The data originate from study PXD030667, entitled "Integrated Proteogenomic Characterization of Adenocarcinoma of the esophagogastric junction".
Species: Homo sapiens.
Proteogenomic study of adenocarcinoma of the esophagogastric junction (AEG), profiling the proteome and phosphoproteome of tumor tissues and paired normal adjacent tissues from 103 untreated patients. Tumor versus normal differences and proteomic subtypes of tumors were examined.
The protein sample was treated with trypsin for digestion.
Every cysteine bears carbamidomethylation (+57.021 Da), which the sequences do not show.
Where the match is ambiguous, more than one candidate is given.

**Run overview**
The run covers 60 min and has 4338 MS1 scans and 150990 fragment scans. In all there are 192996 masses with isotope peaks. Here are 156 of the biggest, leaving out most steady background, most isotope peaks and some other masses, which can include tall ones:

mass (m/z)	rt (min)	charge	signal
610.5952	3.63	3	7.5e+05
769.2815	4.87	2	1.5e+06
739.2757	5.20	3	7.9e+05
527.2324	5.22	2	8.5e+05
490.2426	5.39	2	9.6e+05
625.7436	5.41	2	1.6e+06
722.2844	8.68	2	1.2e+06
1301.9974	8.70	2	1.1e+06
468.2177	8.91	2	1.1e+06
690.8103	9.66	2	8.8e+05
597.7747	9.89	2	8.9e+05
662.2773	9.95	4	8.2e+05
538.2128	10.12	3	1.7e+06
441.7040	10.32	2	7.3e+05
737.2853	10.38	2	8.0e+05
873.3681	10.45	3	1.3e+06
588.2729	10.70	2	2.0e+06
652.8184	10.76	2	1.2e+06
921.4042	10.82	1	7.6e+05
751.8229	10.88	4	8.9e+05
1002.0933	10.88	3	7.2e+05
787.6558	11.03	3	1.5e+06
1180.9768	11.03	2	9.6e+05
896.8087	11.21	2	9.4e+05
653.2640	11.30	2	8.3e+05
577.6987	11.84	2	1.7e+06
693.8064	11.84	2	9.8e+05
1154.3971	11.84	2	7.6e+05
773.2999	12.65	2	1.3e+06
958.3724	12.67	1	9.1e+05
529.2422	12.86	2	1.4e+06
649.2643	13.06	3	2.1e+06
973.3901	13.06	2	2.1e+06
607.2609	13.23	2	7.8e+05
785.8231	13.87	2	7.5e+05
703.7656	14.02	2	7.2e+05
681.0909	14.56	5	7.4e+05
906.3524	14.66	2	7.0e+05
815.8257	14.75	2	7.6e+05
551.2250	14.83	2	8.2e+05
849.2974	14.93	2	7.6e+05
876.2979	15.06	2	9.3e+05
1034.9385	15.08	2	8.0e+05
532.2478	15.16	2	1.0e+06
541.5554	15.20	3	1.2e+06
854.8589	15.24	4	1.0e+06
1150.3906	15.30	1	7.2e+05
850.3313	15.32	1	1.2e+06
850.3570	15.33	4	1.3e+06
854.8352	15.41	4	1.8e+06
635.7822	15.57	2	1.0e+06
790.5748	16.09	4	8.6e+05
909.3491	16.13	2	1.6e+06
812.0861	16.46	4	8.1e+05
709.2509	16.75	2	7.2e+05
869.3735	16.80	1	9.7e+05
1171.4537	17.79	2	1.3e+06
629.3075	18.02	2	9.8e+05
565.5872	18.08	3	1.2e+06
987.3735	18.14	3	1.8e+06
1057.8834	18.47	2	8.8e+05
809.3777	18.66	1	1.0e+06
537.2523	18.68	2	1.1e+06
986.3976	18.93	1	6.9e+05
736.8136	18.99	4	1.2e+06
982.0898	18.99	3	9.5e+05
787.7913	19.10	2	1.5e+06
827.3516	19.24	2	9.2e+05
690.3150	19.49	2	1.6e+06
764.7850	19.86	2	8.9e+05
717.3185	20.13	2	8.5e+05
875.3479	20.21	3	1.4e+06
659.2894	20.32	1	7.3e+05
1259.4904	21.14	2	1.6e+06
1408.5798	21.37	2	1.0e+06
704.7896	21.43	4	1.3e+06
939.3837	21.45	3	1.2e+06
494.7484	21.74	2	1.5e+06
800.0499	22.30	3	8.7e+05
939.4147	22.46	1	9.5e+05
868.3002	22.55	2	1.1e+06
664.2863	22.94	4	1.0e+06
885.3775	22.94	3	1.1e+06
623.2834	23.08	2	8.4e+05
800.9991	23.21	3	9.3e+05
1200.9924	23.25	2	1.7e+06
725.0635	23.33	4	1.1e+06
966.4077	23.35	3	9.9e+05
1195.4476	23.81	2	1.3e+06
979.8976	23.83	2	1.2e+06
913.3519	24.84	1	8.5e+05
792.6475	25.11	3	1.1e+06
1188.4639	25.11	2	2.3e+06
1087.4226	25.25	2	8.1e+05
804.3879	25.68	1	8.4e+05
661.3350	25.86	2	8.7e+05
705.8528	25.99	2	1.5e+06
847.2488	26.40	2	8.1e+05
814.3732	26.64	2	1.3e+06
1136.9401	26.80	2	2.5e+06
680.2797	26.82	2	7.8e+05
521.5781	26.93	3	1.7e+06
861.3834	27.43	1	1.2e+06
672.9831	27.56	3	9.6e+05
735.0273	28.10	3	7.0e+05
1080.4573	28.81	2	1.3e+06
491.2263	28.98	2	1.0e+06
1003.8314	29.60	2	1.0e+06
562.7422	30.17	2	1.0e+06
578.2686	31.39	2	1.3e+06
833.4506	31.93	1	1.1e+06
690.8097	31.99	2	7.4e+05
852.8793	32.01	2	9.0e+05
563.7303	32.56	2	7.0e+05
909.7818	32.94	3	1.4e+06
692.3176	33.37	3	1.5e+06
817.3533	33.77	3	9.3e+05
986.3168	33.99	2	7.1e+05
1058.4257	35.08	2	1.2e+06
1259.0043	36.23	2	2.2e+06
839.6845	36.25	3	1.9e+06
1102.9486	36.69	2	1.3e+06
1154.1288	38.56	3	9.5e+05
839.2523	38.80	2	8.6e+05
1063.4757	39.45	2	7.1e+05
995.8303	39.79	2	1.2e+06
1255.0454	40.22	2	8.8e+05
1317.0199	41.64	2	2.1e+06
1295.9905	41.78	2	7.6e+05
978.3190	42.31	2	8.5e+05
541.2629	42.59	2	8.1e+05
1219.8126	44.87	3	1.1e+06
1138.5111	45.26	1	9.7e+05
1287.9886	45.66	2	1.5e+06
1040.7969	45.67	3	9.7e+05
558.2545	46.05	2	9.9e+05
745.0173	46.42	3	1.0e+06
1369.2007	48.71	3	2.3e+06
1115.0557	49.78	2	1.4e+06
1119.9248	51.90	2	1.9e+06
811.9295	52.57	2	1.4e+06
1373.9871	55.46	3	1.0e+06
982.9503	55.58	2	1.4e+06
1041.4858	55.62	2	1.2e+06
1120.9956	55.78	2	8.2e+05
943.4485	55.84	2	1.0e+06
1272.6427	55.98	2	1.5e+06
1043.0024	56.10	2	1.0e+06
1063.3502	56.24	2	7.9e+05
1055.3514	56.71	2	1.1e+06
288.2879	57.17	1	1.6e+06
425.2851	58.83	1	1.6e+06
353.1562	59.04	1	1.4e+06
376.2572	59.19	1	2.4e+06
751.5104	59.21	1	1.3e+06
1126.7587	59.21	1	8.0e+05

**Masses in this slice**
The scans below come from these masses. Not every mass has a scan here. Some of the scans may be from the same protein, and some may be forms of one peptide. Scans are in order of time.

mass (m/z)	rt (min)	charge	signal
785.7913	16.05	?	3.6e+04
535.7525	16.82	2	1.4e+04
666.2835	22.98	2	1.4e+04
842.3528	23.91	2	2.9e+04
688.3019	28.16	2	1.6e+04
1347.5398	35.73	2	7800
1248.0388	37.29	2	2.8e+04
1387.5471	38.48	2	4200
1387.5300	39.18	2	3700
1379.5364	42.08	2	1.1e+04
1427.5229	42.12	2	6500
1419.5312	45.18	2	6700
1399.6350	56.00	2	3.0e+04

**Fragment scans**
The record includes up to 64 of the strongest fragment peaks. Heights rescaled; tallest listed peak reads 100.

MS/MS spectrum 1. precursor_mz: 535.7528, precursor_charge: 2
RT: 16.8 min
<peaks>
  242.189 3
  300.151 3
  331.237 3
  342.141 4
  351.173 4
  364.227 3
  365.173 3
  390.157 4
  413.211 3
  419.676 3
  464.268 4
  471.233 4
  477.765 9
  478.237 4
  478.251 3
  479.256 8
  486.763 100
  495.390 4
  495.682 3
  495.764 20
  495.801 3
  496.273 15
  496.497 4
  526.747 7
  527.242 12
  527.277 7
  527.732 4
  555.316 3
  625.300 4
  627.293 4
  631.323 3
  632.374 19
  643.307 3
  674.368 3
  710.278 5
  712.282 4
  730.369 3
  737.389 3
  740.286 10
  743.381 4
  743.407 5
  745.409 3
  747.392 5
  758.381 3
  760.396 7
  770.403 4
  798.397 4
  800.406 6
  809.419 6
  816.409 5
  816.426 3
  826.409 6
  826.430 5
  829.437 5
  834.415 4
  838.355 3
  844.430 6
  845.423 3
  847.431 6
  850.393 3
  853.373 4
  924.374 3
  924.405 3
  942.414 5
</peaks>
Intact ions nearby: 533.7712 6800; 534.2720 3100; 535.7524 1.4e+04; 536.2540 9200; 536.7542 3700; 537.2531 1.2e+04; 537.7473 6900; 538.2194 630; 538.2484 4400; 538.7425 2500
Sequences that fit:
* RS(ph)DSAISVR	good
Assignments:
<peaks>
  242.189 3 [none]
  300.151 3 [none]
  331.237 3 [none]
  342.141 4 [none]
  351.173 4 [none]
  364.227 3 [none]
  365.173 3 [none]
  390.157 4 [b7-H2O 2+]
  413.211 3 [none]
  419.676 3 [none]
  464.268 4 [none]
  471.233 4 [none]
  477.765 9 [none]
  478.237 4 [none]
  478.251 3 [none]
  479.256 8 [none]
  486.763 100 [prec-H3PO4 2+]
  495.390 4 [none]
  495.682 3 [none]
  495.764 20 [none]
  495.801 3 [none]
  496.273 15 [none]
  496.497 4 [none]
  526.747 7 [prec-H2O 2+]
  527.242 12 [prec-NH3 2+]
  527.277 7 [none]
  527.732 4 [none]
  555.316 3 [none]
  625.300 4 [none]
  627.293 4 [none]
  631.323 3 [none]
  632.374 19 [y6]
  643.307 3 [none]
  674.368 3 [none]
  710.278 5 [b6]
  712.282 4 [none]
  730.369 3 [y7-NH3]
  737.389 3 [none]
  740.286 10 [none]
  743.381 4 [none]
  743.407 5 [none]
  745.409 3 [none]
  747.392 5 [y7]
  758.381 3 [none]
  760.396 7 [none]
  770.403 4 [none]
  798.397 4 [b8-H3PO4]
  800.406 6 [none]
  809.419 6 [none]
  816.409 5 [none]
  816.426 3 [y8-H3PO4]
  826.409 6 [none]
  826.430 5 [none]
  829.437 5 [none]
  834.415 4 [none]
  838.355 3 [none]
  844.430 6 [none]
  845.423 3 [none]
  847.431 6 [none]
  850.393 3 [none]
  853.373 4 [none]
  924.374 3 [none]
  924.405 3 [none]
  942.414 5 [none]
</peaks>

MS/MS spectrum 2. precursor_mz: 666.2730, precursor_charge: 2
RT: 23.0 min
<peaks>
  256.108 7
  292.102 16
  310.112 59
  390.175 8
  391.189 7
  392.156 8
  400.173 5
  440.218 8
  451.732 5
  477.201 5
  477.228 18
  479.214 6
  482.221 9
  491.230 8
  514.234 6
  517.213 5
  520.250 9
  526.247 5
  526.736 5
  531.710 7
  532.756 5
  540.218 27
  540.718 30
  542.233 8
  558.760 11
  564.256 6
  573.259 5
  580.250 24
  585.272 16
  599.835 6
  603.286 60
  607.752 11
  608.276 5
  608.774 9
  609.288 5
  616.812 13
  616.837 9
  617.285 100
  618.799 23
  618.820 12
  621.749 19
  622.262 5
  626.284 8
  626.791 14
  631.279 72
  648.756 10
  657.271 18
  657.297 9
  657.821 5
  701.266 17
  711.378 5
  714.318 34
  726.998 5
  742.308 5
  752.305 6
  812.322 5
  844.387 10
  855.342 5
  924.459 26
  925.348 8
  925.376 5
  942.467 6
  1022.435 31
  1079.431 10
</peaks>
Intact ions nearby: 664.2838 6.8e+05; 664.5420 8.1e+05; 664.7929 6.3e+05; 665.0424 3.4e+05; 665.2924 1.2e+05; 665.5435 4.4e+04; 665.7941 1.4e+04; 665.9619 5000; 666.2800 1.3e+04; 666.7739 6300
Sequences that fit:
* GDHPLT(ph)PGSHYA	firm
Assignments:
<peaks>
  256.108 7 [none]
  292.102 16 [b3-H2O]
  310.112 59 [b3]
  390.175 8 [y3]
  391.189 7 [none]
  392.156 8 [int PLT(ph)]
  400.173 5 [none]
  440.218 8 [none]
  451.732 5 [none]
  477.201 5 [y4]
  477.228 18 [none]
  479.214 6 [none]
  482.221 9 [none]
  491.230 8 [b10-H3PO4 2+]
  514.234 6 [none]
  517.213 5 [none]
  520.250 9 [b5]
  526.247 5 [none]
  526.736 5 [none]
  531.710 7 [none]
  532.756 5 [none]
  540.218 27 [b10 2+]
  540.718 30 [b10 2+ isotope]
  542.233 8 [int PGSHY]
  558.760 11 [none]
  564.256 6 [none]
  573.259 5 [none]
  580.250 24 [y10 2+]
  585.272 16 [none]
  599.835 6 [none]
  603.286 60 [b6-H3PO4]
  607.752 11 [none]
  608.276 5 [none]
  608.774 9 [none]
  609.288 5 [none]
  616.812 13 [none]
  616.837 9 [none]
  617.285 100 [prec-H3PO4 2+]
  618.799 23 [none]
  618.820 12 [none]
  621.749 19 [b11 2+]
  622.262 5 [none]
  626.284 8 [none]
  626.791 14 [none]
  631.279 72 [y6]
  648.756 10 [none]
  657.271 18 [prec-H2O 2+]
  657.297 9 [none]
  657.821 5 [none]
  701.266 17 [b6]
  711.378 5 [none]
  714.318 34 [y7-H3PO4]
  726.998 5 [none]
  742.308 5 [none]
  752.305 6 [none]
  812.322 5 [none]
  844.387 10 [b9-H3PO4]
  855.342 5 [b8]
  924.459 26 [y9-H3PO4]
  925.348 8 [none]
  925.376 5 [y8]
  942.467 6 [none]
  1022.435 31 [y9]
  1079.431 10 [b10]
</peaks>

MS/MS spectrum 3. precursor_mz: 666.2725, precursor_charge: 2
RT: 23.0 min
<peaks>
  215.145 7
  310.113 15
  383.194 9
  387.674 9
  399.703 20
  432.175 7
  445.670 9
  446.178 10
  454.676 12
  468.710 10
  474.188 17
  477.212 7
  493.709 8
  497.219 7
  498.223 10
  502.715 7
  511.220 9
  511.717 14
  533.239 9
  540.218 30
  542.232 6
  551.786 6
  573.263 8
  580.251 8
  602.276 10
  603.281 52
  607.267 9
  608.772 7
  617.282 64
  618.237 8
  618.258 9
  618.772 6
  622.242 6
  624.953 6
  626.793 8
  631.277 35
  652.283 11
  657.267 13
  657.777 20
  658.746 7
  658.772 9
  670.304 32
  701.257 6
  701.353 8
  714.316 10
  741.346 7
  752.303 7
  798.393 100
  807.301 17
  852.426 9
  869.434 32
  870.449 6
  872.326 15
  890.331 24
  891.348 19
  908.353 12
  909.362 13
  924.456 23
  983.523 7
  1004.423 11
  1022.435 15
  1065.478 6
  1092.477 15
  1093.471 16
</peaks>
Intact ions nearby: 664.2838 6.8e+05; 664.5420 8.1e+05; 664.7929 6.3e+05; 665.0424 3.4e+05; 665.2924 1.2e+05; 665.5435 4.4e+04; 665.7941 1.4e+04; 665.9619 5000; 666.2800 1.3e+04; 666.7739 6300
Same precursor as scan 2 and at about the same time. The peaks in common include that scan's b3, b6, b10 2+, y4, y6, y9 and y10 2+.
Sequences that fit:
* GDHPLT(ph)PGSHYA	firm
Assignments:
<peaks>
  215.145 7 [none]
  310.113 15 [b3]
  383.194 9 [none]
  387.674 9 [none]
  399.703 20 [none]
  432.175 7 [none]
  445.670 9 [none]
  446.178 10 [none]
  454.676 12 [none]
  468.710 10 [none]
  474.188 17 [none]
  477.212 7 [y4]
  493.709 8 [none]
  497.219 7 [none]
  498.223 10 [none]
  502.715 7 [y9-H2O 2+]
  511.220 9 [none]
  511.717 14 [y9 2+]
  533.239 9 [none]
  540.218 30 [b10 2+]
  542.232 6 [int PGSHY]
  551.786 6 [none]
  573.263 8 [none]
  580.251 8 [y10 2+]
  602.276 10 [none]
  603.281 52 [b6-H3PO4]
  607.267 9 [none]
  608.772 7 [none]
  617.282 64 [prec-H3PO4 2+]
  618.237 8 [none]
  618.258 9 [none]
  618.772 6 [none]
  622.242 6 [none]
  624.953 6 [none]
  626.793 8 [none]
  631.277 35 [y6]
  652.283 11 [none]
  657.267 13 [prec-H2O 2+]
  657.777 20 [none]
  658.746 7 [none]
  658.772 9 [none]
  670.304 32 [none]
  701.257 6 [b6]
  701.353 8 [none]
  714.316 10 [y7-H3PO4]
  741.346 7 [none]
  752.303 7 [none]
  798.393 100 [none]
  807.301 17 [none]
  852.426 9 [none]
  869.434 32 [none]
  870.449 6 [none]
  872.326 15 [none]
  890.331 24 [none]
  891.348 19 [none]
  908.353 12 [none]
  909.362 13 [none]
  924.456 23 [y9-H3PO4]
  983.523 7 [none]
  1004.423 11 [y9-H2O]
  1022.435 15 [y9]
  1065.478 6 [none]
  1092.477 15 [none]
  1093.471 16 [none]
</peaks>

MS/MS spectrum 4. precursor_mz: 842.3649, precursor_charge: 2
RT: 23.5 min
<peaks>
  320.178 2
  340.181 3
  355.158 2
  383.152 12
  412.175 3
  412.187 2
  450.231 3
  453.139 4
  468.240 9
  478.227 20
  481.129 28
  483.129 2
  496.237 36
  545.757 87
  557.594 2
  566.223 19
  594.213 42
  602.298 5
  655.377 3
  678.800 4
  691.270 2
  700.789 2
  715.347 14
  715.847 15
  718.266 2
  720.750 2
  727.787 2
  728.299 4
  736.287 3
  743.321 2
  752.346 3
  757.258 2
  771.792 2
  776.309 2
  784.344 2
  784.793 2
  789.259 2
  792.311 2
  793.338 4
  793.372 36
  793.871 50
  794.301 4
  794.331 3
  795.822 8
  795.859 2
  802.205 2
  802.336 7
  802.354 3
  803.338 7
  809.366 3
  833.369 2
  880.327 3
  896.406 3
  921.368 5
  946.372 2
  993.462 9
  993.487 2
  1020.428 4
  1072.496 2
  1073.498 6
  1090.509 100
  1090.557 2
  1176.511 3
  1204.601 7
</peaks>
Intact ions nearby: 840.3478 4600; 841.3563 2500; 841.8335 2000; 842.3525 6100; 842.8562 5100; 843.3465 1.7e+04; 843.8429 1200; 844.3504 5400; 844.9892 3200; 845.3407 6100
Sequences that fit:
* SS(ph)PELPPSGGSTTSGSR	tentative
* S(ph)SPELPPSGGSTTSGSR	speculative
Assignments (top candidate):
<peaks>
  320.178 2 [none]
  340.181 3 [none]
  355.158 2 [none]
  383.152 12 [b4-H3PO4]
  412.175 3 [none]
  412.187 2 [none]
  450.231 3 [none]
  453.139 4 [a4]
  468.240 9 [none]
  478.227 20 [none]
  481.129 28 [b4]
  483.129 2 [none]
  496.237 36 [b5-H3PO4]
  545.757 87 [y12 2+]
  557.594 2 [none]
  566.223 19 [a5]
  594.213 42 [b5]
  602.298 5 [y13 2+]
  655.377 3 [none]
  678.800 4 [none]
  691.270 2 [b6]
  700.789 2 [none]
  715.347 14 [y15 2+]
  715.847 15 [y15 2+ isotope]
  718.266 2 [none]
  720.750 2 [none]
  727.787 2 [none]
  728.299 4 [none]
  736.287 3 [none]
  743.321 2 [none]
  752.346 3 [y8]
  757.258 2 [none]
  771.792 2 [none]
  776.309 2 [none]
  784.344 2 [none]
  784.793 2 [none]
  789.259 2 [none]
  792.311 2 [none]
  793.338 4 [none]
  793.372 36 [prec-H3PO4 2+]
  793.871 50 [prec-H3PO4 2+ isotope]
  794.301 4 [none]
  794.331 3 [none]
  795.822 8 [none]
  795.859 2 [none]
  802.205 2 [none]
  802.336 7 [none]
  802.354 3 [none]
  803.338 7 [none]
  809.366 3 [y9]
  833.369 2 [prec-H2O 2+]
  880.327 3 [none]
  896.406 3 [y10]
  921.368 5 [none]
  946.372 2 [none]
  993.462 9 [y11]
  993.487 2 [none]
  1020.428 4 [none]
  1072.496 2 [y12-H2O]
  1073.498 6 [y12-NH3]
  1090.509 100 [y12]
  1090.557 2 [none]
  1176.511 3 [none]
  1204.601 7 [none]
</peaks>

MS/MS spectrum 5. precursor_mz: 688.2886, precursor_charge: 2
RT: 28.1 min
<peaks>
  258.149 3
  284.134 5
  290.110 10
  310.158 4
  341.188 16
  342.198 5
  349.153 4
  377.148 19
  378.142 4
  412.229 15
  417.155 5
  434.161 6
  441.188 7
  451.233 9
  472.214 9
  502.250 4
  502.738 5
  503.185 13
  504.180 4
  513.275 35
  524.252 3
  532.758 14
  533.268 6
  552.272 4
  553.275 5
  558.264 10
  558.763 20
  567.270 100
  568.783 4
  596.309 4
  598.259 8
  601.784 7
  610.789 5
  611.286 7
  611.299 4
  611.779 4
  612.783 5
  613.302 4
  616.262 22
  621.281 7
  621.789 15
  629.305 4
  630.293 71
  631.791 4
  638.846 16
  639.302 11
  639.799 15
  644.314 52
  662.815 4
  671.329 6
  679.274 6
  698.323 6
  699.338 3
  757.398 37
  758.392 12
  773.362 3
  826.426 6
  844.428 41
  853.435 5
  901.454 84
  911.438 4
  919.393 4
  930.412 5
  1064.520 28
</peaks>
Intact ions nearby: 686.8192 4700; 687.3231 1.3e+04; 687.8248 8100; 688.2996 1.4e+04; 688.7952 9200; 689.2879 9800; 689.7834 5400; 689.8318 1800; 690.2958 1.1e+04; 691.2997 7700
Sequences that fit:
* GSS(ph)YGSLMTAHGK	firm
Assignments:
<peaks>
  258.149 3 [none]
  284.134 5 [none]
  290.110 10 [none]
  310.158 4 [none]
  341.188 16 [y3]
  342.198 5 [none]
  349.153 4 [none]
  377.148 19 [b4-H3PO4]
  378.142 4 [none]
  412.229 15 [y4]
  417.155 5 [none]
  434.161 6 [b5-H3PO4]
  441.188 7 [int MTAH]
  451.233 9 [y9 2+]
  472.214 9 [none]
  502.250 4 [none]
  502.738 5 [none]
  503.185 13 [none]
  504.180 4 [none]
  513.275 35 [y5]
  524.252 3 [y10-NH3 2+]
  532.758 14 [y10 2+]
  533.268 6 [none]
  552.272 4 [none]
  553.275 5 [none]
  558.264 10 [none]
  558.763 20 [none]
  567.270 100 [y11-H3PO4 2+]
  568.783 4 [none]
  596.309 4 [none]
  598.259 8 [none]
  601.784 7 [none]
  610.789 5 [y12-H3PO4 2+]
  611.286 7 [y12-H3PO4 2+ isotope]
  611.299 4 [none]
  611.779 4 [none]
  612.783 5 [none]
  613.302 4 [none]
  616.262 22 [y11 2+]
  621.281 7 [none]
  621.789 15 [none]
  629.305 4 [none]
  630.293 71 [none]
  631.791 4 [none]
  638.846 16 [none]
  639.302 11 [prec-H3PO4 2+]
  639.799 15 [prec-H3PO4 2+ isotope]
  644.314 52 [y6]
  662.815 4 [none]
  671.329 6 [none]
  679.274 6 [prec-H2O 2+]
  698.323 6 [none]
  699.338 3 [none]
  757.398 37 [y7]
  758.392 12 [none]
  773.362 3 [none]
  826.426 6 [y8-H2O]
  844.428 41 [y8]
  853.435 5 [none]
  901.454 84 [y9]
  911.438 4 [none]
  919.393 4 [none]
  930.412 5 [none]
  1064.520 28 [y10]
</peaks>

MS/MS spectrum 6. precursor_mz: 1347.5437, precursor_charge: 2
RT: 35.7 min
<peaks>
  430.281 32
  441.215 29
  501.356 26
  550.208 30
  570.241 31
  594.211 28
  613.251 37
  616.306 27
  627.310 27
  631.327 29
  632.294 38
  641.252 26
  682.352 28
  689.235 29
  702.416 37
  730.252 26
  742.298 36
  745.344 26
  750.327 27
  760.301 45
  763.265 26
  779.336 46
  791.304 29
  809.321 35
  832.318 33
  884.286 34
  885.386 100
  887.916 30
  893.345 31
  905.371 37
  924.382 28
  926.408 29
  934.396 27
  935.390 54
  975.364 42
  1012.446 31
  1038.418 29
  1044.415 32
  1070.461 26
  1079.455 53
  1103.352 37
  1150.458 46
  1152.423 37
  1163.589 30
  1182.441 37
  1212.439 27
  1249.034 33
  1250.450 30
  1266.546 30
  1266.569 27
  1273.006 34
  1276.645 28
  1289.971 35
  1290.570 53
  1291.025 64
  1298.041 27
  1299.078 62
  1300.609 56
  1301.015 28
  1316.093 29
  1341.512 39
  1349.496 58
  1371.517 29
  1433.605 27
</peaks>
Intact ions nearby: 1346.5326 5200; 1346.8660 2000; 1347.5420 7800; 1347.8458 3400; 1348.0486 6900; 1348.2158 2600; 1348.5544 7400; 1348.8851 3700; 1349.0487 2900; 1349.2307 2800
Sequences that fit:
* M(ox)ENLKEEEDDDS(ph)STASDSDVLIR	tentative
Assignments:
<peaks>
  430.281 32 [none]
  441.215 29 [none]
  501.356 26 [none]
  550.208 30 [none]
  570.241 31 [none]
  594.211 28 [none]
  613.251 37 [none]
  616.306 27 [none]
  627.310 27 [none]
  631.327 29 [none]
  632.294 38 [none]
  641.252 26 [none]
  682.352 28 [none]
  689.235 29 [none]
  702.416 37 [y6]
  730.252 26 [none]
  742.298 36 [none]
  745.344 26 [none]
  750.327 27 [none]
  760.301 45 [none]
  763.265 26 [none]
  779.336 46 [none]
  791.304 29 [none]
  809.321 35 [none]
  832.318 33 [none]
  884.286 34 [none]
  885.386 100 [none]
  887.916 30 [none]
  893.345 31 [none]
  905.371 37 [none]
  924.382 28 [none]
  926.408 29 [none]
  934.396 27 [none]
  935.390 54 [none]
  975.364 42 [none]
  1012.446 31 [none]
  1038.418 29 [none]
  1044.415 32 [none]
  1070.461 26 [b9-CH4SO]
  1079.455 53 [none]
  1103.352 37 [none]
  1150.458 46 [none]
  1152.423 37 [none]
  1163.589 30 [y11]
  1182.441 37 [none]
  1212.439 27 [none]
  1249.034 33 [none]
  1250.450 30 [none]
  1266.546 30 [none]
  1266.569 27 [none]
  1273.006 34 [none]
  1276.645 28 [none]
  1289.971 35 [none]
  1290.570 53 [none]
  1291.025 64 [none]
  1298.041 27 [none]
  1299.078 62 [none]
  1300.609 56 [none]
  1301.015 28 [none]
  1316.093 29 [none]
  1341.512 39 [none]
  1349.496 58 [none]
  1371.517 29 [none]
  1433.605 27 [none]
</peaks>

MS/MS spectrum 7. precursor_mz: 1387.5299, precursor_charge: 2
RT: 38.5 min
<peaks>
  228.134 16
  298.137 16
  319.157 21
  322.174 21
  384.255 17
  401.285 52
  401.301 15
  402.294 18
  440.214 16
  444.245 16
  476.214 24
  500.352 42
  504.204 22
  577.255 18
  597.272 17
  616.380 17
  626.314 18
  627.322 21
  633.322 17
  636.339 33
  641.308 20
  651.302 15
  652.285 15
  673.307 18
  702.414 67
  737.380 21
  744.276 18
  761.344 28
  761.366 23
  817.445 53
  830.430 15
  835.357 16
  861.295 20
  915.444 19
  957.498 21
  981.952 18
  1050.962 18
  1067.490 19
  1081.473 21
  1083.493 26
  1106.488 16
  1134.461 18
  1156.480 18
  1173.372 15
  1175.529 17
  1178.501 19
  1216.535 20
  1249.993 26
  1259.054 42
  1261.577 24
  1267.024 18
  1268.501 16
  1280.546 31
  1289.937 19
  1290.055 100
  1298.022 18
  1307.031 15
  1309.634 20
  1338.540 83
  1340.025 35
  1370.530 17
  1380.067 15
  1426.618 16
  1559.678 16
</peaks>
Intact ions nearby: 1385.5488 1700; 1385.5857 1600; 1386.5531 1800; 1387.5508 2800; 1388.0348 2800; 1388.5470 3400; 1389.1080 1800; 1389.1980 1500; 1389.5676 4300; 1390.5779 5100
Sequences that fit:
* M(ox)ENLKEEEDDDS(ph)STAS(ph)DSDVLIR	tentative
* M(ox)ENLKEEEDDDSST(ph)AS(ph)DSDVLIR	speculative
* M(ox)ENLKEEEDDDSS(ph)TAS(ph)DSDVLIR	speculative
Assignments (top candidate):
<peaks>
  228.134 16 [none]
  298.137 16 [none]
  319.157 21 [none]
  322.174 21 [none]
  384.255 17 [y3-NH3]
  401.285 52 [y3]
  401.301 15 [none]
  402.294 18 [none]
  440.214 16 [b4-CH4SO]
  444.245 16 [none]
  476.214 24 [a4]
  500.352 42 [y4]
  504.204 22 [b4]
  577.255 18 [none]
  597.272 17 [none]
  616.380 17 [none]
  626.314 18 [none]
  627.322 21 [none]
  633.322 17 [none]
  636.339 33 [none]
  641.308 20 [none]
  651.302 15 [none]
  652.285 15 [none]
  673.307 18 [none]
  702.414 67 [y6]
  737.380 21 [none]
  744.276 18 [none]
  761.344 28 [b6]
  761.366 23 [none]
  817.445 53 [y7]
  830.430 15 [none]
  835.357 16 [none]
  861.295 20 [none]
  915.444 19 [none]
  957.498 21 [y9-H3PO4]
  981.952 18 [none]
  1050.962 18 [none]
  1067.490 19 [none]
  1081.473 21 [none]
  1083.493 26 [none]
  1106.488 16 [none]
  1134.461 18 [b9]
  1156.480 18 [none]
  1173.372 15 [none]
  1175.529 17 [none]
  1178.501 19 [none]
  1216.535 20 [none]
  1249.993 26 [none]
  1259.054 42 [none]
  1261.577 24 [none]
  1267.024 18 [none]
  1268.501 16 [none]
  1280.546 31 [none]
  1289.937 19 [none]
  1290.055 100 [none]
  1298.022 18 [none]
  1307.031 15 [none]
  1309.634 20 [none]
  1338.540 83 [prec-H3PO4 2+]
  1340.025 35 [none]
  1370.530 17 [none]
  1380.067 15 [none]
  1426.618 16 [none]
  1559.678 16 [none]
</peaks>

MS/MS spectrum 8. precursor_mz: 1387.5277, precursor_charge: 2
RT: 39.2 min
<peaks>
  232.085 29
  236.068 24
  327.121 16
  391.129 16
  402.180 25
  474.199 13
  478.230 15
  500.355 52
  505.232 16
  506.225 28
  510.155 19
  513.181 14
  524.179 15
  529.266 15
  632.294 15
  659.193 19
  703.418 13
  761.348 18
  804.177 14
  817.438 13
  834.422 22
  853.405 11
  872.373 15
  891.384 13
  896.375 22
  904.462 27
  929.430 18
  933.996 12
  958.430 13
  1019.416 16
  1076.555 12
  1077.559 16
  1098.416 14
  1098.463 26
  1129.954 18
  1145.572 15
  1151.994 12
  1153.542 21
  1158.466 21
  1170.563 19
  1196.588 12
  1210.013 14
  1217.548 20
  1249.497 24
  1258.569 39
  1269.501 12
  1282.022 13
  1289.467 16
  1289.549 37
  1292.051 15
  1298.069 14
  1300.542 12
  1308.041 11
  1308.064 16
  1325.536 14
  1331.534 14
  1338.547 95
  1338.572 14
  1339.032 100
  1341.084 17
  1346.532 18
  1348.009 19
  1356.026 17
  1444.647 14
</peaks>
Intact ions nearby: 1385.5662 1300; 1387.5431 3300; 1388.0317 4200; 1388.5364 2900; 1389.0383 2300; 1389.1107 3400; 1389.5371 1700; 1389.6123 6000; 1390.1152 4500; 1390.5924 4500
Sequences that fit:
* M(ox)ENLKEEEDDDS(ph)S(ph)TASDSDVLIR	good
Assignments:
<peaks>
  232.085 29 [none]
  236.068 24 [none]
  327.121 16 [none]
  391.129 16 [b3]
  402.180 25 [none]
  474.199 13 [none]
  478.230 15 [none]
  500.355 52 [y4]
  505.232 16 [none]
  506.225 28 [none]
  510.155 19 [none]
  513.181 14 [none]
  524.179 15 [none]
  529.266 15 [none]
  632.294 15 [none]
  659.193 19 [none]
  703.418 13 [none]
  761.348 18 [b6]
  804.177 14 [none]
  817.438 13 [y7]
  834.422 22 [none]
  853.405 11 [none]
  872.373 15 [b7-H2O]
  891.384 13 [none]
  896.375 22 [none]
  904.462 27 [y8]
  929.430 18 [none]
  933.996 12 [none]
  958.430 13 [none]
  1019.416 16 [b8]
  1076.555 12 [y10]
  1077.559 16 [none]
  1098.416 14 [none]
  1098.463 26 [none]
  1129.954 18 [none]
  1145.572 15 [y11-H3PO4]
  1151.994 12 [none]
  1153.542 21 [none]
  1158.466 21 [none]
  1170.563 19 [none]
  1196.588 12 [none]
  1210.013 14 [none]
  1217.548 20 [none]
  1249.497 24 [b10]
  1258.569 39 [none]
  1269.501 12 [none]
  1282.022 13 [none]
  1289.467 16 [none]
  1289.549 37 [none]
  1292.051 15 [none]
  1298.069 14 [none]
  1300.542 12 [none]
  1308.041 11 [none]
  1308.064 16 [none]
  1325.536 14 [none]
  1331.534 14 [none]
  1338.547 95 [prec-H3PO4 2+]
  1338.572 14 [none]
  1339.032 100 [none]
  1341.084 17 [none]
  1346.532 18 [none]
  1348.009 19 [none]
  1356.026 17 [none]
  1444.647 14 [none]
</peaks>

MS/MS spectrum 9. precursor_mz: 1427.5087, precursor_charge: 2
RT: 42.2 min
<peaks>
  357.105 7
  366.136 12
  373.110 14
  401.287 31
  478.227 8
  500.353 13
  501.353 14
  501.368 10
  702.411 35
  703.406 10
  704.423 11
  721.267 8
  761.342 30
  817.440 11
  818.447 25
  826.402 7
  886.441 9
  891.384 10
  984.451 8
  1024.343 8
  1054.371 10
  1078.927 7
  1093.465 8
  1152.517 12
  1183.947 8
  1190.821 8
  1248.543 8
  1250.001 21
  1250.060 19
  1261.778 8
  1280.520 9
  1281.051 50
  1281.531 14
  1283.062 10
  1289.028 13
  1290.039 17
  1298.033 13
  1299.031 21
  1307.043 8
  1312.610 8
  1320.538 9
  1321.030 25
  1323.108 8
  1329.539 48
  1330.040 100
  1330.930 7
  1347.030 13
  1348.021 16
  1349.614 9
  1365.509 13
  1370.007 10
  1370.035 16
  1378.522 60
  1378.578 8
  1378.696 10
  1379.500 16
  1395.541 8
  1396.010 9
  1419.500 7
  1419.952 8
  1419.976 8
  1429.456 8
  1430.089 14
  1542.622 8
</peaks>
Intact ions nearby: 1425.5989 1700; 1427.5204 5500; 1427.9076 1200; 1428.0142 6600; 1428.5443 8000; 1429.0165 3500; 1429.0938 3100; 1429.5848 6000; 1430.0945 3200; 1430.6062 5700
Sequences that fit:
* M(ox)ENLKEEEDDDS(ph)S(ph)TAS(ph)DSDVLIR	speculative
* M(ox)ENLKEEEDDDS(ph)S(ph)T(ph)ASDSDVLIR	speculative
* M(ox)ENLKEEEDDDS(ph)ST(ph)AS(ph)DSDVLIR	speculative
* M(ox)ENLKEEEDDDSS(ph)T(ph)AS(ph)DSDVLIR	speculative
Assignments (top candidate):
<peaks>
  357.105 7 [none]
  366.136 12 [none]
  373.110 14 [none]
  401.287 31 [y3]
  478.227 8 [none]
  500.353 13 [y4]
  501.353 14 [none]
  501.368 10 [none]
  702.411 35 [y6]
  703.406 10 [none]
  704.423 11 [none]
  721.267 8 [none]
  761.342 30 [b6]
  817.440 11 [y7]
  818.447 25 [none]
  826.402 7 [none]
  886.441 9 [none]
  891.384 10 [none]
  984.451 8 [none]
  1024.343 8 [none]
  1054.371 10 [none]
  1078.927 7 [none]
  1093.465 8 [none]
  1152.517 12 [none]
  1183.947 8 [none]
  1190.821 8 [none]
  1248.543 8 [none]
  1250.001 21 [none]
  1250.060 19 [none]
  1261.778 8 [none]
  1280.520 9 [none]
  1281.051 50 [none]
  1281.531 14 [none]
  1283.062 10 [none]
  1289.028 13 [none]
  1290.039 17 [none]
  1298.033 13 [none]
  1299.031 21 [none]
  1307.043 8 [none]
  1312.610 8 [none]
  1320.538 9 [none]
  1321.030 25 [none]
  1323.108 8 [none]
  1329.539 48 [none]
  1330.040 100 [none]
  1330.930 7 [none]
  1347.030 13 [none]
  1348.021 16 [none]
  1349.614 9 [none]
  1365.509 13 [none]
  1370.007 10 [none]
  1370.035 16 [none]
  1378.522 60 [prec-H3PO4 2+]
  1378.578 8 [none]
  1378.696 10 [none]
  1379.500 16 [none]
  1395.541 8 [none]
  1396.010 9 [none]
  1419.500 7 [none]
  1419.952 8 [none]
  1419.976 8 [none]
  1429.456 8 [none]
  1430.089 14 [none]
  1542.622 8 [none]
</peaks>

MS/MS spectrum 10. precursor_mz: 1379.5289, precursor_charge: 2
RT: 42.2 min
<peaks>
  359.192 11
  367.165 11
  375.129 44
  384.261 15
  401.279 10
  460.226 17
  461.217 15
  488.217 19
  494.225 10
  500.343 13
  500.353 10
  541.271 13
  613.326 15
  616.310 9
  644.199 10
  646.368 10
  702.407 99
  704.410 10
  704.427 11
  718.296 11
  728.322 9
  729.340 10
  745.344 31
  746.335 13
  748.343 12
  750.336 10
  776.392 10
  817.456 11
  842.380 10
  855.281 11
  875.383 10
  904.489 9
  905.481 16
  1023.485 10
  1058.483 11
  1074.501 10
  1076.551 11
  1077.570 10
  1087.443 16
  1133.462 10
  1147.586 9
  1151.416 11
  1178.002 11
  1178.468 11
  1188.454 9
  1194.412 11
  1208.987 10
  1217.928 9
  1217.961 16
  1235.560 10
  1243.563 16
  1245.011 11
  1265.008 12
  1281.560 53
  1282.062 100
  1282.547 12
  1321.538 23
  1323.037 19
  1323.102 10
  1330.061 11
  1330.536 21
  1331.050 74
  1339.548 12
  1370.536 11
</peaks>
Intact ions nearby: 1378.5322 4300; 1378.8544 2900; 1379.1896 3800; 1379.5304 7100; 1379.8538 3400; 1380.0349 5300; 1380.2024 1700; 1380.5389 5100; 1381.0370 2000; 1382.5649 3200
Compared with scan 8, the neutral mass is about 16.00 Da lighter. The peaks in common include scan 8's y4, y7 and y10. Moved by the same mass: that scan's b3 to 375.129, b6 to 745.344.
Sequences that fit:
* MENLKEEEDDDS(ph)S(ph)TASDSDVLIR	good
* MENLKEEEDDDS(ph)STAS(ph)DSDVLIR	speculative
Assignments (top candidate):
<peaks>
  359.192 11 [none]
  367.165 11 [none]
  375.129 44 [b3]
  384.261 15 [y3-NH3]
  401.279 10 [none]
  460.226 17 [none]
  461.217 15 [none]
  488.217 19 [b4]
  494.225 10 [none]
  500.343 13 [none]
  500.353 10 [y4]
  541.271 13 [none]
  613.326 15 [none]
  616.310 9 [b5]
  644.199 10 [none]
  646.368 10 [none]
  702.407 99 [y6]
  704.410 10 [none]
  704.427 11 [none]
  718.296 11 [none]
  728.322 9 [b6-NH3]
  729.340 10 [none]
  745.344 31 [b6]
  746.335 13 [none]
  748.343 12 [none]
  750.336 10 [none]
  776.392 10 [none]
  817.456 11 [y7]
  842.380 10 [none]
  855.281 11 [none]
  875.383 10 [none]
  904.489 9 [y8]
  905.481 16 [none]
  1023.485 10 [none]
  1058.483 11 [none]
  1074.501 10 [none]
  1076.551 11 [y10]
  1077.570 10 [none]
  1087.443 16 [none]
  1133.462 10 [none]
  1147.586 9 [none]
  1151.416 11 [none]
  1178.002 11 [none]
  1178.468 11 [none]
  1188.454 9 [none]
  1194.412 11 [none]
  1208.987 10 [none]
  1217.928 9 [none]
  1217.961 16 [none]
  1235.560 10 [none]
  1243.563 16 [y11]
  1245.011 11 [none]
  1265.008 12 [y22-H3PO4 2+]
  1281.560 53 [none]
  1282.062 100 [none]
  1282.547 12 [none]
  1321.538 23 [none]
  1323.037 19 [none]
  1323.102 10 [none]
  1330.061 11 [none]
  1330.536 21 [prec-H3PO4 2+]
  1331.050 74 [none]
  1339.548 12 [none]
  1370.536 11 [prec-H2O 2+]
</peaks>

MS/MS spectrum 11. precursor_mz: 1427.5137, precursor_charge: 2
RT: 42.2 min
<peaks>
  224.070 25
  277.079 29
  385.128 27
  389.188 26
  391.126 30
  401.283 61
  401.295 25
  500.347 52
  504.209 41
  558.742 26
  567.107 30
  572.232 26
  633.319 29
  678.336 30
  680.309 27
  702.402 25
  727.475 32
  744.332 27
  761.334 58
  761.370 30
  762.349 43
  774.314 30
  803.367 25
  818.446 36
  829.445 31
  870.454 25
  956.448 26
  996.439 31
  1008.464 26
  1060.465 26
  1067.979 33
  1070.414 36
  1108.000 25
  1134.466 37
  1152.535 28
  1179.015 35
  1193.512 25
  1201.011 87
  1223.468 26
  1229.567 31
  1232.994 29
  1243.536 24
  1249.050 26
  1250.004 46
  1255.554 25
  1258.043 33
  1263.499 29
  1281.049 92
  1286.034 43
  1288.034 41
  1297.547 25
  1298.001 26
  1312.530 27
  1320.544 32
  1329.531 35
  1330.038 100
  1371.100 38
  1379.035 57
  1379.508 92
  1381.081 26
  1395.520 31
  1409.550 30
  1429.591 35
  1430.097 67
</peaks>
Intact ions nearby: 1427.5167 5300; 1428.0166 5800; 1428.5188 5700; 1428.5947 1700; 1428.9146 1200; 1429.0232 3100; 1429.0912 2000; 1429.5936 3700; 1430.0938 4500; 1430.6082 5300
Sequences that fit:
* M(ox)ENLKEEEDDDS(ph)S(ph)TAS(ph)DSDVLIR	tentative
* M(ox)ENLKEEEDDDS(ph)ST(ph)AS(ph)DSDVLIR	speculative
* M(ox)ENLKEEEDDDS(ph)S(ph)T(ph)ASDSDVLIR	speculative
* M(ox)ENLKEEEDDDSS(ph)T(ph)AS(ph)DSDVLIR	speculative
Assignments (top candidate):
<peaks>
  224.070 25 [none]
  277.079 29 [b2]
  385.128 27 [none]
  389.188 26 [none]
  391.126 30 [b3]
  401.283 61 [y3]
  401.295 25 [none]
  500.347 52 [y4]
  504.209 41 [b4]
  558.742 26 [none]
  567.107 30 [none]
  572.232 26 [none]
  633.319 29 [none]
  678.336 30 [none]
  680.309 27 [none]
  702.402 25 [y6]
  727.475 32 [none]
  744.332 27 [b6-NH3]
  761.334 58 [b6]
  761.370 30 [none]
  762.349 43 [none]
  774.314 30 [none]
  803.367 25 [none]
  818.446 36 [none]
  829.445 31 [none]
  870.454 25 [none]
  956.448 26 [none]
  996.439 31 [none]
  1008.464 26 [none]
  1060.465 26 [none]
  1067.979 33 [none]
  1070.414 36 [none]
  1108.000 25 [none]
  1134.466 37 [b9]
  1152.535 28 [none]
  1179.015 35 [none]
  1193.512 25 [none]
  1201.011 87 [none]
  1223.468 26 [y20-H2O 2+]
  1229.567 31 [none]
  1232.994 29 [none]
  1243.536 24 [none]
  1249.050 26 [none]
  1250.004 46 [none]
  1255.554 25 [none]
  1258.043 33 [none]
  1263.499 29 [none]
  1281.049 92 [none]
  1286.034 43 [none]
  1288.034 41 [none]
  1297.547 25 [none]
  1298.001 26 [none]
  1312.530 27 [none]
  1320.544 32 [none]
  1329.531 35 [none]
  1330.038 100 [none]
  1371.100 38 [none]
  1379.035 57 [none]
  1379.508 92 [none]
  1381.081 26 [none]
  1395.520 31 [none]
  1409.550 30 [none]
  1429.591 35 [none]
  1430.097 67 [none]
</peaks>

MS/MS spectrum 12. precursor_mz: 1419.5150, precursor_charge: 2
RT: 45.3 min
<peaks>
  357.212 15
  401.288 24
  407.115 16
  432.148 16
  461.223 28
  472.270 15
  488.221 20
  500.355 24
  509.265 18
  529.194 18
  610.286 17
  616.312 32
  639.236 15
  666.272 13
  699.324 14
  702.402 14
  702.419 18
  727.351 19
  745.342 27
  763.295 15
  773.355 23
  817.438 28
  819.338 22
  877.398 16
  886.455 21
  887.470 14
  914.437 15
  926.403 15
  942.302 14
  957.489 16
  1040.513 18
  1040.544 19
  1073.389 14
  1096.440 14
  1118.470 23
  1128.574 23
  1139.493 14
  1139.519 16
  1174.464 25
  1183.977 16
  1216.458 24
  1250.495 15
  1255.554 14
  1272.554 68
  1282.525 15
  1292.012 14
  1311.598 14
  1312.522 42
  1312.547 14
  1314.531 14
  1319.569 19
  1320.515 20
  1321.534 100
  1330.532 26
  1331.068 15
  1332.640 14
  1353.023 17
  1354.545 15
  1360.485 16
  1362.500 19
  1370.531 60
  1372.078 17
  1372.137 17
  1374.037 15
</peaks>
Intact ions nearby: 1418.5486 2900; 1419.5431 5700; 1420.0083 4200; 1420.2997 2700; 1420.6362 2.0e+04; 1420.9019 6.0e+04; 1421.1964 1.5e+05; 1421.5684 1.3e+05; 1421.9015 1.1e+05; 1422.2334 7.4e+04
Sequences that fit:
* MENLKEEEDDDS(ph)S(ph)TAS(ph)DSDVLIR	tentative
* MENLKEEEDDDS(ph)ST(ph)AS(ph)DSDVLIR	speculative
* MENLKEEEDDDSS(ph)T(ph)AS(ph)DSDVLIR	speculative
Assignments (top candidate):
<peaks>
  357.212 15 [none]
  401.288 24 [y3]
  407.115 16 [none]
  432.148 16 [none]
  461.223 28 [none]
  472.270 15 [none]
  488.221 20 [b4]
  500.355 24 [y4]
  509.265 18 [none]
  529.194 18 [none]
  610.286 17 [none]
  616.312 32 [b5]
  639.236 15 [none]
  666.272 13 [none]
  699.324 14 [none]
  702.402 14 [none]
  702.419 18 [y6]
  727.351 19 [b6-H2O]
  745.342 27 [b6]
  763.295 15 [none]
  773.355 23 [none]
  817.438 28 [y7]
  819.338 22 [none]
  877.398 16 [none]
  886.455 21 [y8-H3PO4]
  887.470 14 [none]
  914.437 15 [none]
  926.403 15 [none]
  942.302 14 [none]
  957.489 16 [y9-H3PO4]
  1040.513 18 [none]
  1040.544 19 [none]
  1073.389 14 [none]
  1096.440 14 [none]
  1118.470 23 [b9]
  1128.574 23 [none]
  1139.493 14 [y10-NH3]
  1139.519 16 [none]
  1174.464 25 [none]
  1183.977 16 [none]
  1216.458 24 [b10-NH3]
  1250.495 15 [none]
  1255.554 14 [none]
  1272.554 68 [none]
  1282.525 15 [none]
  1292.012 14 [none]
  1311.598 14 [none]
  1312.522 42 [none]
  1312.547 14 [none]
  1314.531 14 [none]
  1319.569 19 [none]
  1320.515 20 [none]
  1321.534 100 [none]
  1330.532 26 [b11-H2O]
  1331.068 15 [none]
  1332.640 14 [none]
  1353.023 17 [none]
  1354.545 15 [none]
  1360.485 16 [none]
  1362.500 19 [none]
  1370.531 60 [prec-H3PO4 2+]
  1372.078 17 [none]
  1372.137 17 [none]
  1374.037 15 [none]
</peaks>

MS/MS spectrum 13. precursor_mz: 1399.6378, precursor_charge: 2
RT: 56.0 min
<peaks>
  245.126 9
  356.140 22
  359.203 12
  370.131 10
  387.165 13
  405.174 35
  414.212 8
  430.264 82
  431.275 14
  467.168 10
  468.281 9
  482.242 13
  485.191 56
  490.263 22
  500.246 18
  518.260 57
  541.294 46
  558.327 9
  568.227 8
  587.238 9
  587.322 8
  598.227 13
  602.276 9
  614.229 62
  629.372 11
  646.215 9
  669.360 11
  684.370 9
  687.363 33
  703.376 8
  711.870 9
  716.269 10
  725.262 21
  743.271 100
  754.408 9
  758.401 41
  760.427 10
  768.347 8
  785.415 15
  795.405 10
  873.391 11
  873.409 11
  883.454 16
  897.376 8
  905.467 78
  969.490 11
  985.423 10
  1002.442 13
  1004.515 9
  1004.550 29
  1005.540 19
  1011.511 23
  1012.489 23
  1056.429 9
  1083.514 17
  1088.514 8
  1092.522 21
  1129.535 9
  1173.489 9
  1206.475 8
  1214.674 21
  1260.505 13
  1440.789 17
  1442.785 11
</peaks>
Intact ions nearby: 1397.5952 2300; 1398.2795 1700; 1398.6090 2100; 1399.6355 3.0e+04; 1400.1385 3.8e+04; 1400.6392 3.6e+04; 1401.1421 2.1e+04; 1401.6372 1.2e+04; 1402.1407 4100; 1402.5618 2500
Sequences that fit:
* S(ph)TFSLPEEEEEPEPLVFAEQPSVK	fair
* STFS(ph)LPEEEEEPEPLVFAEQPSVK	speculative
Assignments (top candidate):
<peaks>
  245.126 9 [none]
  356.140 22 [none]
  359.203 12 [none]
  370.131 10 [none]
  387.165 13 [none]
  405.174 35 [b4-H3PO4]
  414.212 8 [none]
  430.264 82 [y4]
  431.275 14 [none]
  467.168 10 [none]
  468.281 9 [none]
  482.242 13 [none]
  485.191 56 [none]
  490.263 22 [none]
  500.246 18 [none]
  518.260 57 [b5-H3PO4]
  541.294 46 [y5-NH3]
  558.327 9 [y5]
  568.227 8 [none]
  587.238 9 [none]
  587.322 8 [none]
  598.227 13 [b5-H2O]
  602.276 9 [none]
  614.229 62 [int PEEEE]
  629.372 11 [none]
  646.215 9 [none]
  669.360 11 [y6-H2O]
  684.370 9 [none]
  687.363 33 [y6]
  703.376 8 [none]
  711.870 9 [none]
  716.269 10 [none]
  725.262 21 [none]
  743.271 100 [int PEEEEE]
  754.408 9 [none]
  758.401 41 [y7]
  760.427 10 [none]
  768.347 8 [none]
  785.415 15 [y14 2+]
  795.405 10 [none]
  873.391 11 [b8-H3PO4]
  873.409 11 [none]
  883.454 16 [none]
  897.376 8 [none]
  905.467 78 [y8]
  969.490 11 [none]
  985.423 10 [none]
  1002.442 13 [b9-H3PO4]
  1004.515 9 [none]
  1004.550 29 [y9]
  1005.540 19 [none]
  1011.511 23 [none]
  1012.489 23 [none]
  1056.429 9 [none]
  1083.514 17 [y19-NH3 2+]
  1088.514 8 [none]
  1092.522 21 [none]
  1129.535 9 [none]
  1173.489 9 [none]
  1206.475 8 [none]
  1214.674 21 [y11]
  1260.505 13 [b11-H3PO4]
  1440.789 17 [y13]
  1442.785 11 [none]
</peaks>

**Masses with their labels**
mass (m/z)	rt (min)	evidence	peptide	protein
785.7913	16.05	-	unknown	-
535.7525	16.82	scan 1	RS(ph)DSAISVR	TRAF7
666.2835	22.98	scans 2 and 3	GDHPLT(ph)PGSHYA	ORAI1
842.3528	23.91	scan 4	SS(ph)PELPPSGGSTTSGSR (site uncertain)	ORAI1
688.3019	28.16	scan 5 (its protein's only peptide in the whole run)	GSS(ph)YGSLMTAHGK	NPR2 (rests on one peptide)
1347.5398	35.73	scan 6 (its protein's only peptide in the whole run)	M(ox)ENLKEEEDDDS(ph)STASDSDVLIR (uncertain)	TMEM104, if the peptide is right (rests on one peptide)
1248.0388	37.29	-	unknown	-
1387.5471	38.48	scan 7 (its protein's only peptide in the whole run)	M(ox)ENLKEEEDDDS(ph)STAS(ph)DSDVLIR (site uncertain)	TMEM104 (rests on one peptide)
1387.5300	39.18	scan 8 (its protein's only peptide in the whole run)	M(ox)ENLKEEEDDDS(ph)S(ph)TASDSDVLIR	TMEM104 (rests on one peptide)
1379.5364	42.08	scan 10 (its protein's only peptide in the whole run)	MENLKEEEDDDS(ph)S(ph)TASDSDVLIR (site uncertain)	TMEM104 (rests on one peptide)
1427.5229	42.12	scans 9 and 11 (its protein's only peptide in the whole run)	M(ox)ENLKEEEDDDS(ph)S(ph)TAS(ph)DSDVLIR (only a guess)	TMEM104, if the peptide is right (rests on one peptide)
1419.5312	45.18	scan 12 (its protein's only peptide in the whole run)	MENLKEEEDDDS(ph)S(ph)TAS(ph)DSDVLIR (only a guess)	TMEM104, if the peptide is right (rests on one peptide)
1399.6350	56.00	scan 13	S(ph)TFSLPEEEEEPEPLVFAEQPSVK (site uncertain)	TRAF7

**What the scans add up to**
- Scans 1 and 13: 2 peptides of E3 ubiquitin-protein ligase TRAF7 (TRAF7, Q6Q0C0). These scans cover residues 85-93 and 105-128 of its 670 residues.
- Scans 2, 3 and 4: 2 peptides of Calcium release-activated calcium channel protein 1 (ORAI1, Q96D31). These scans cover residues 12-28 and 290-301 of its 301 residues.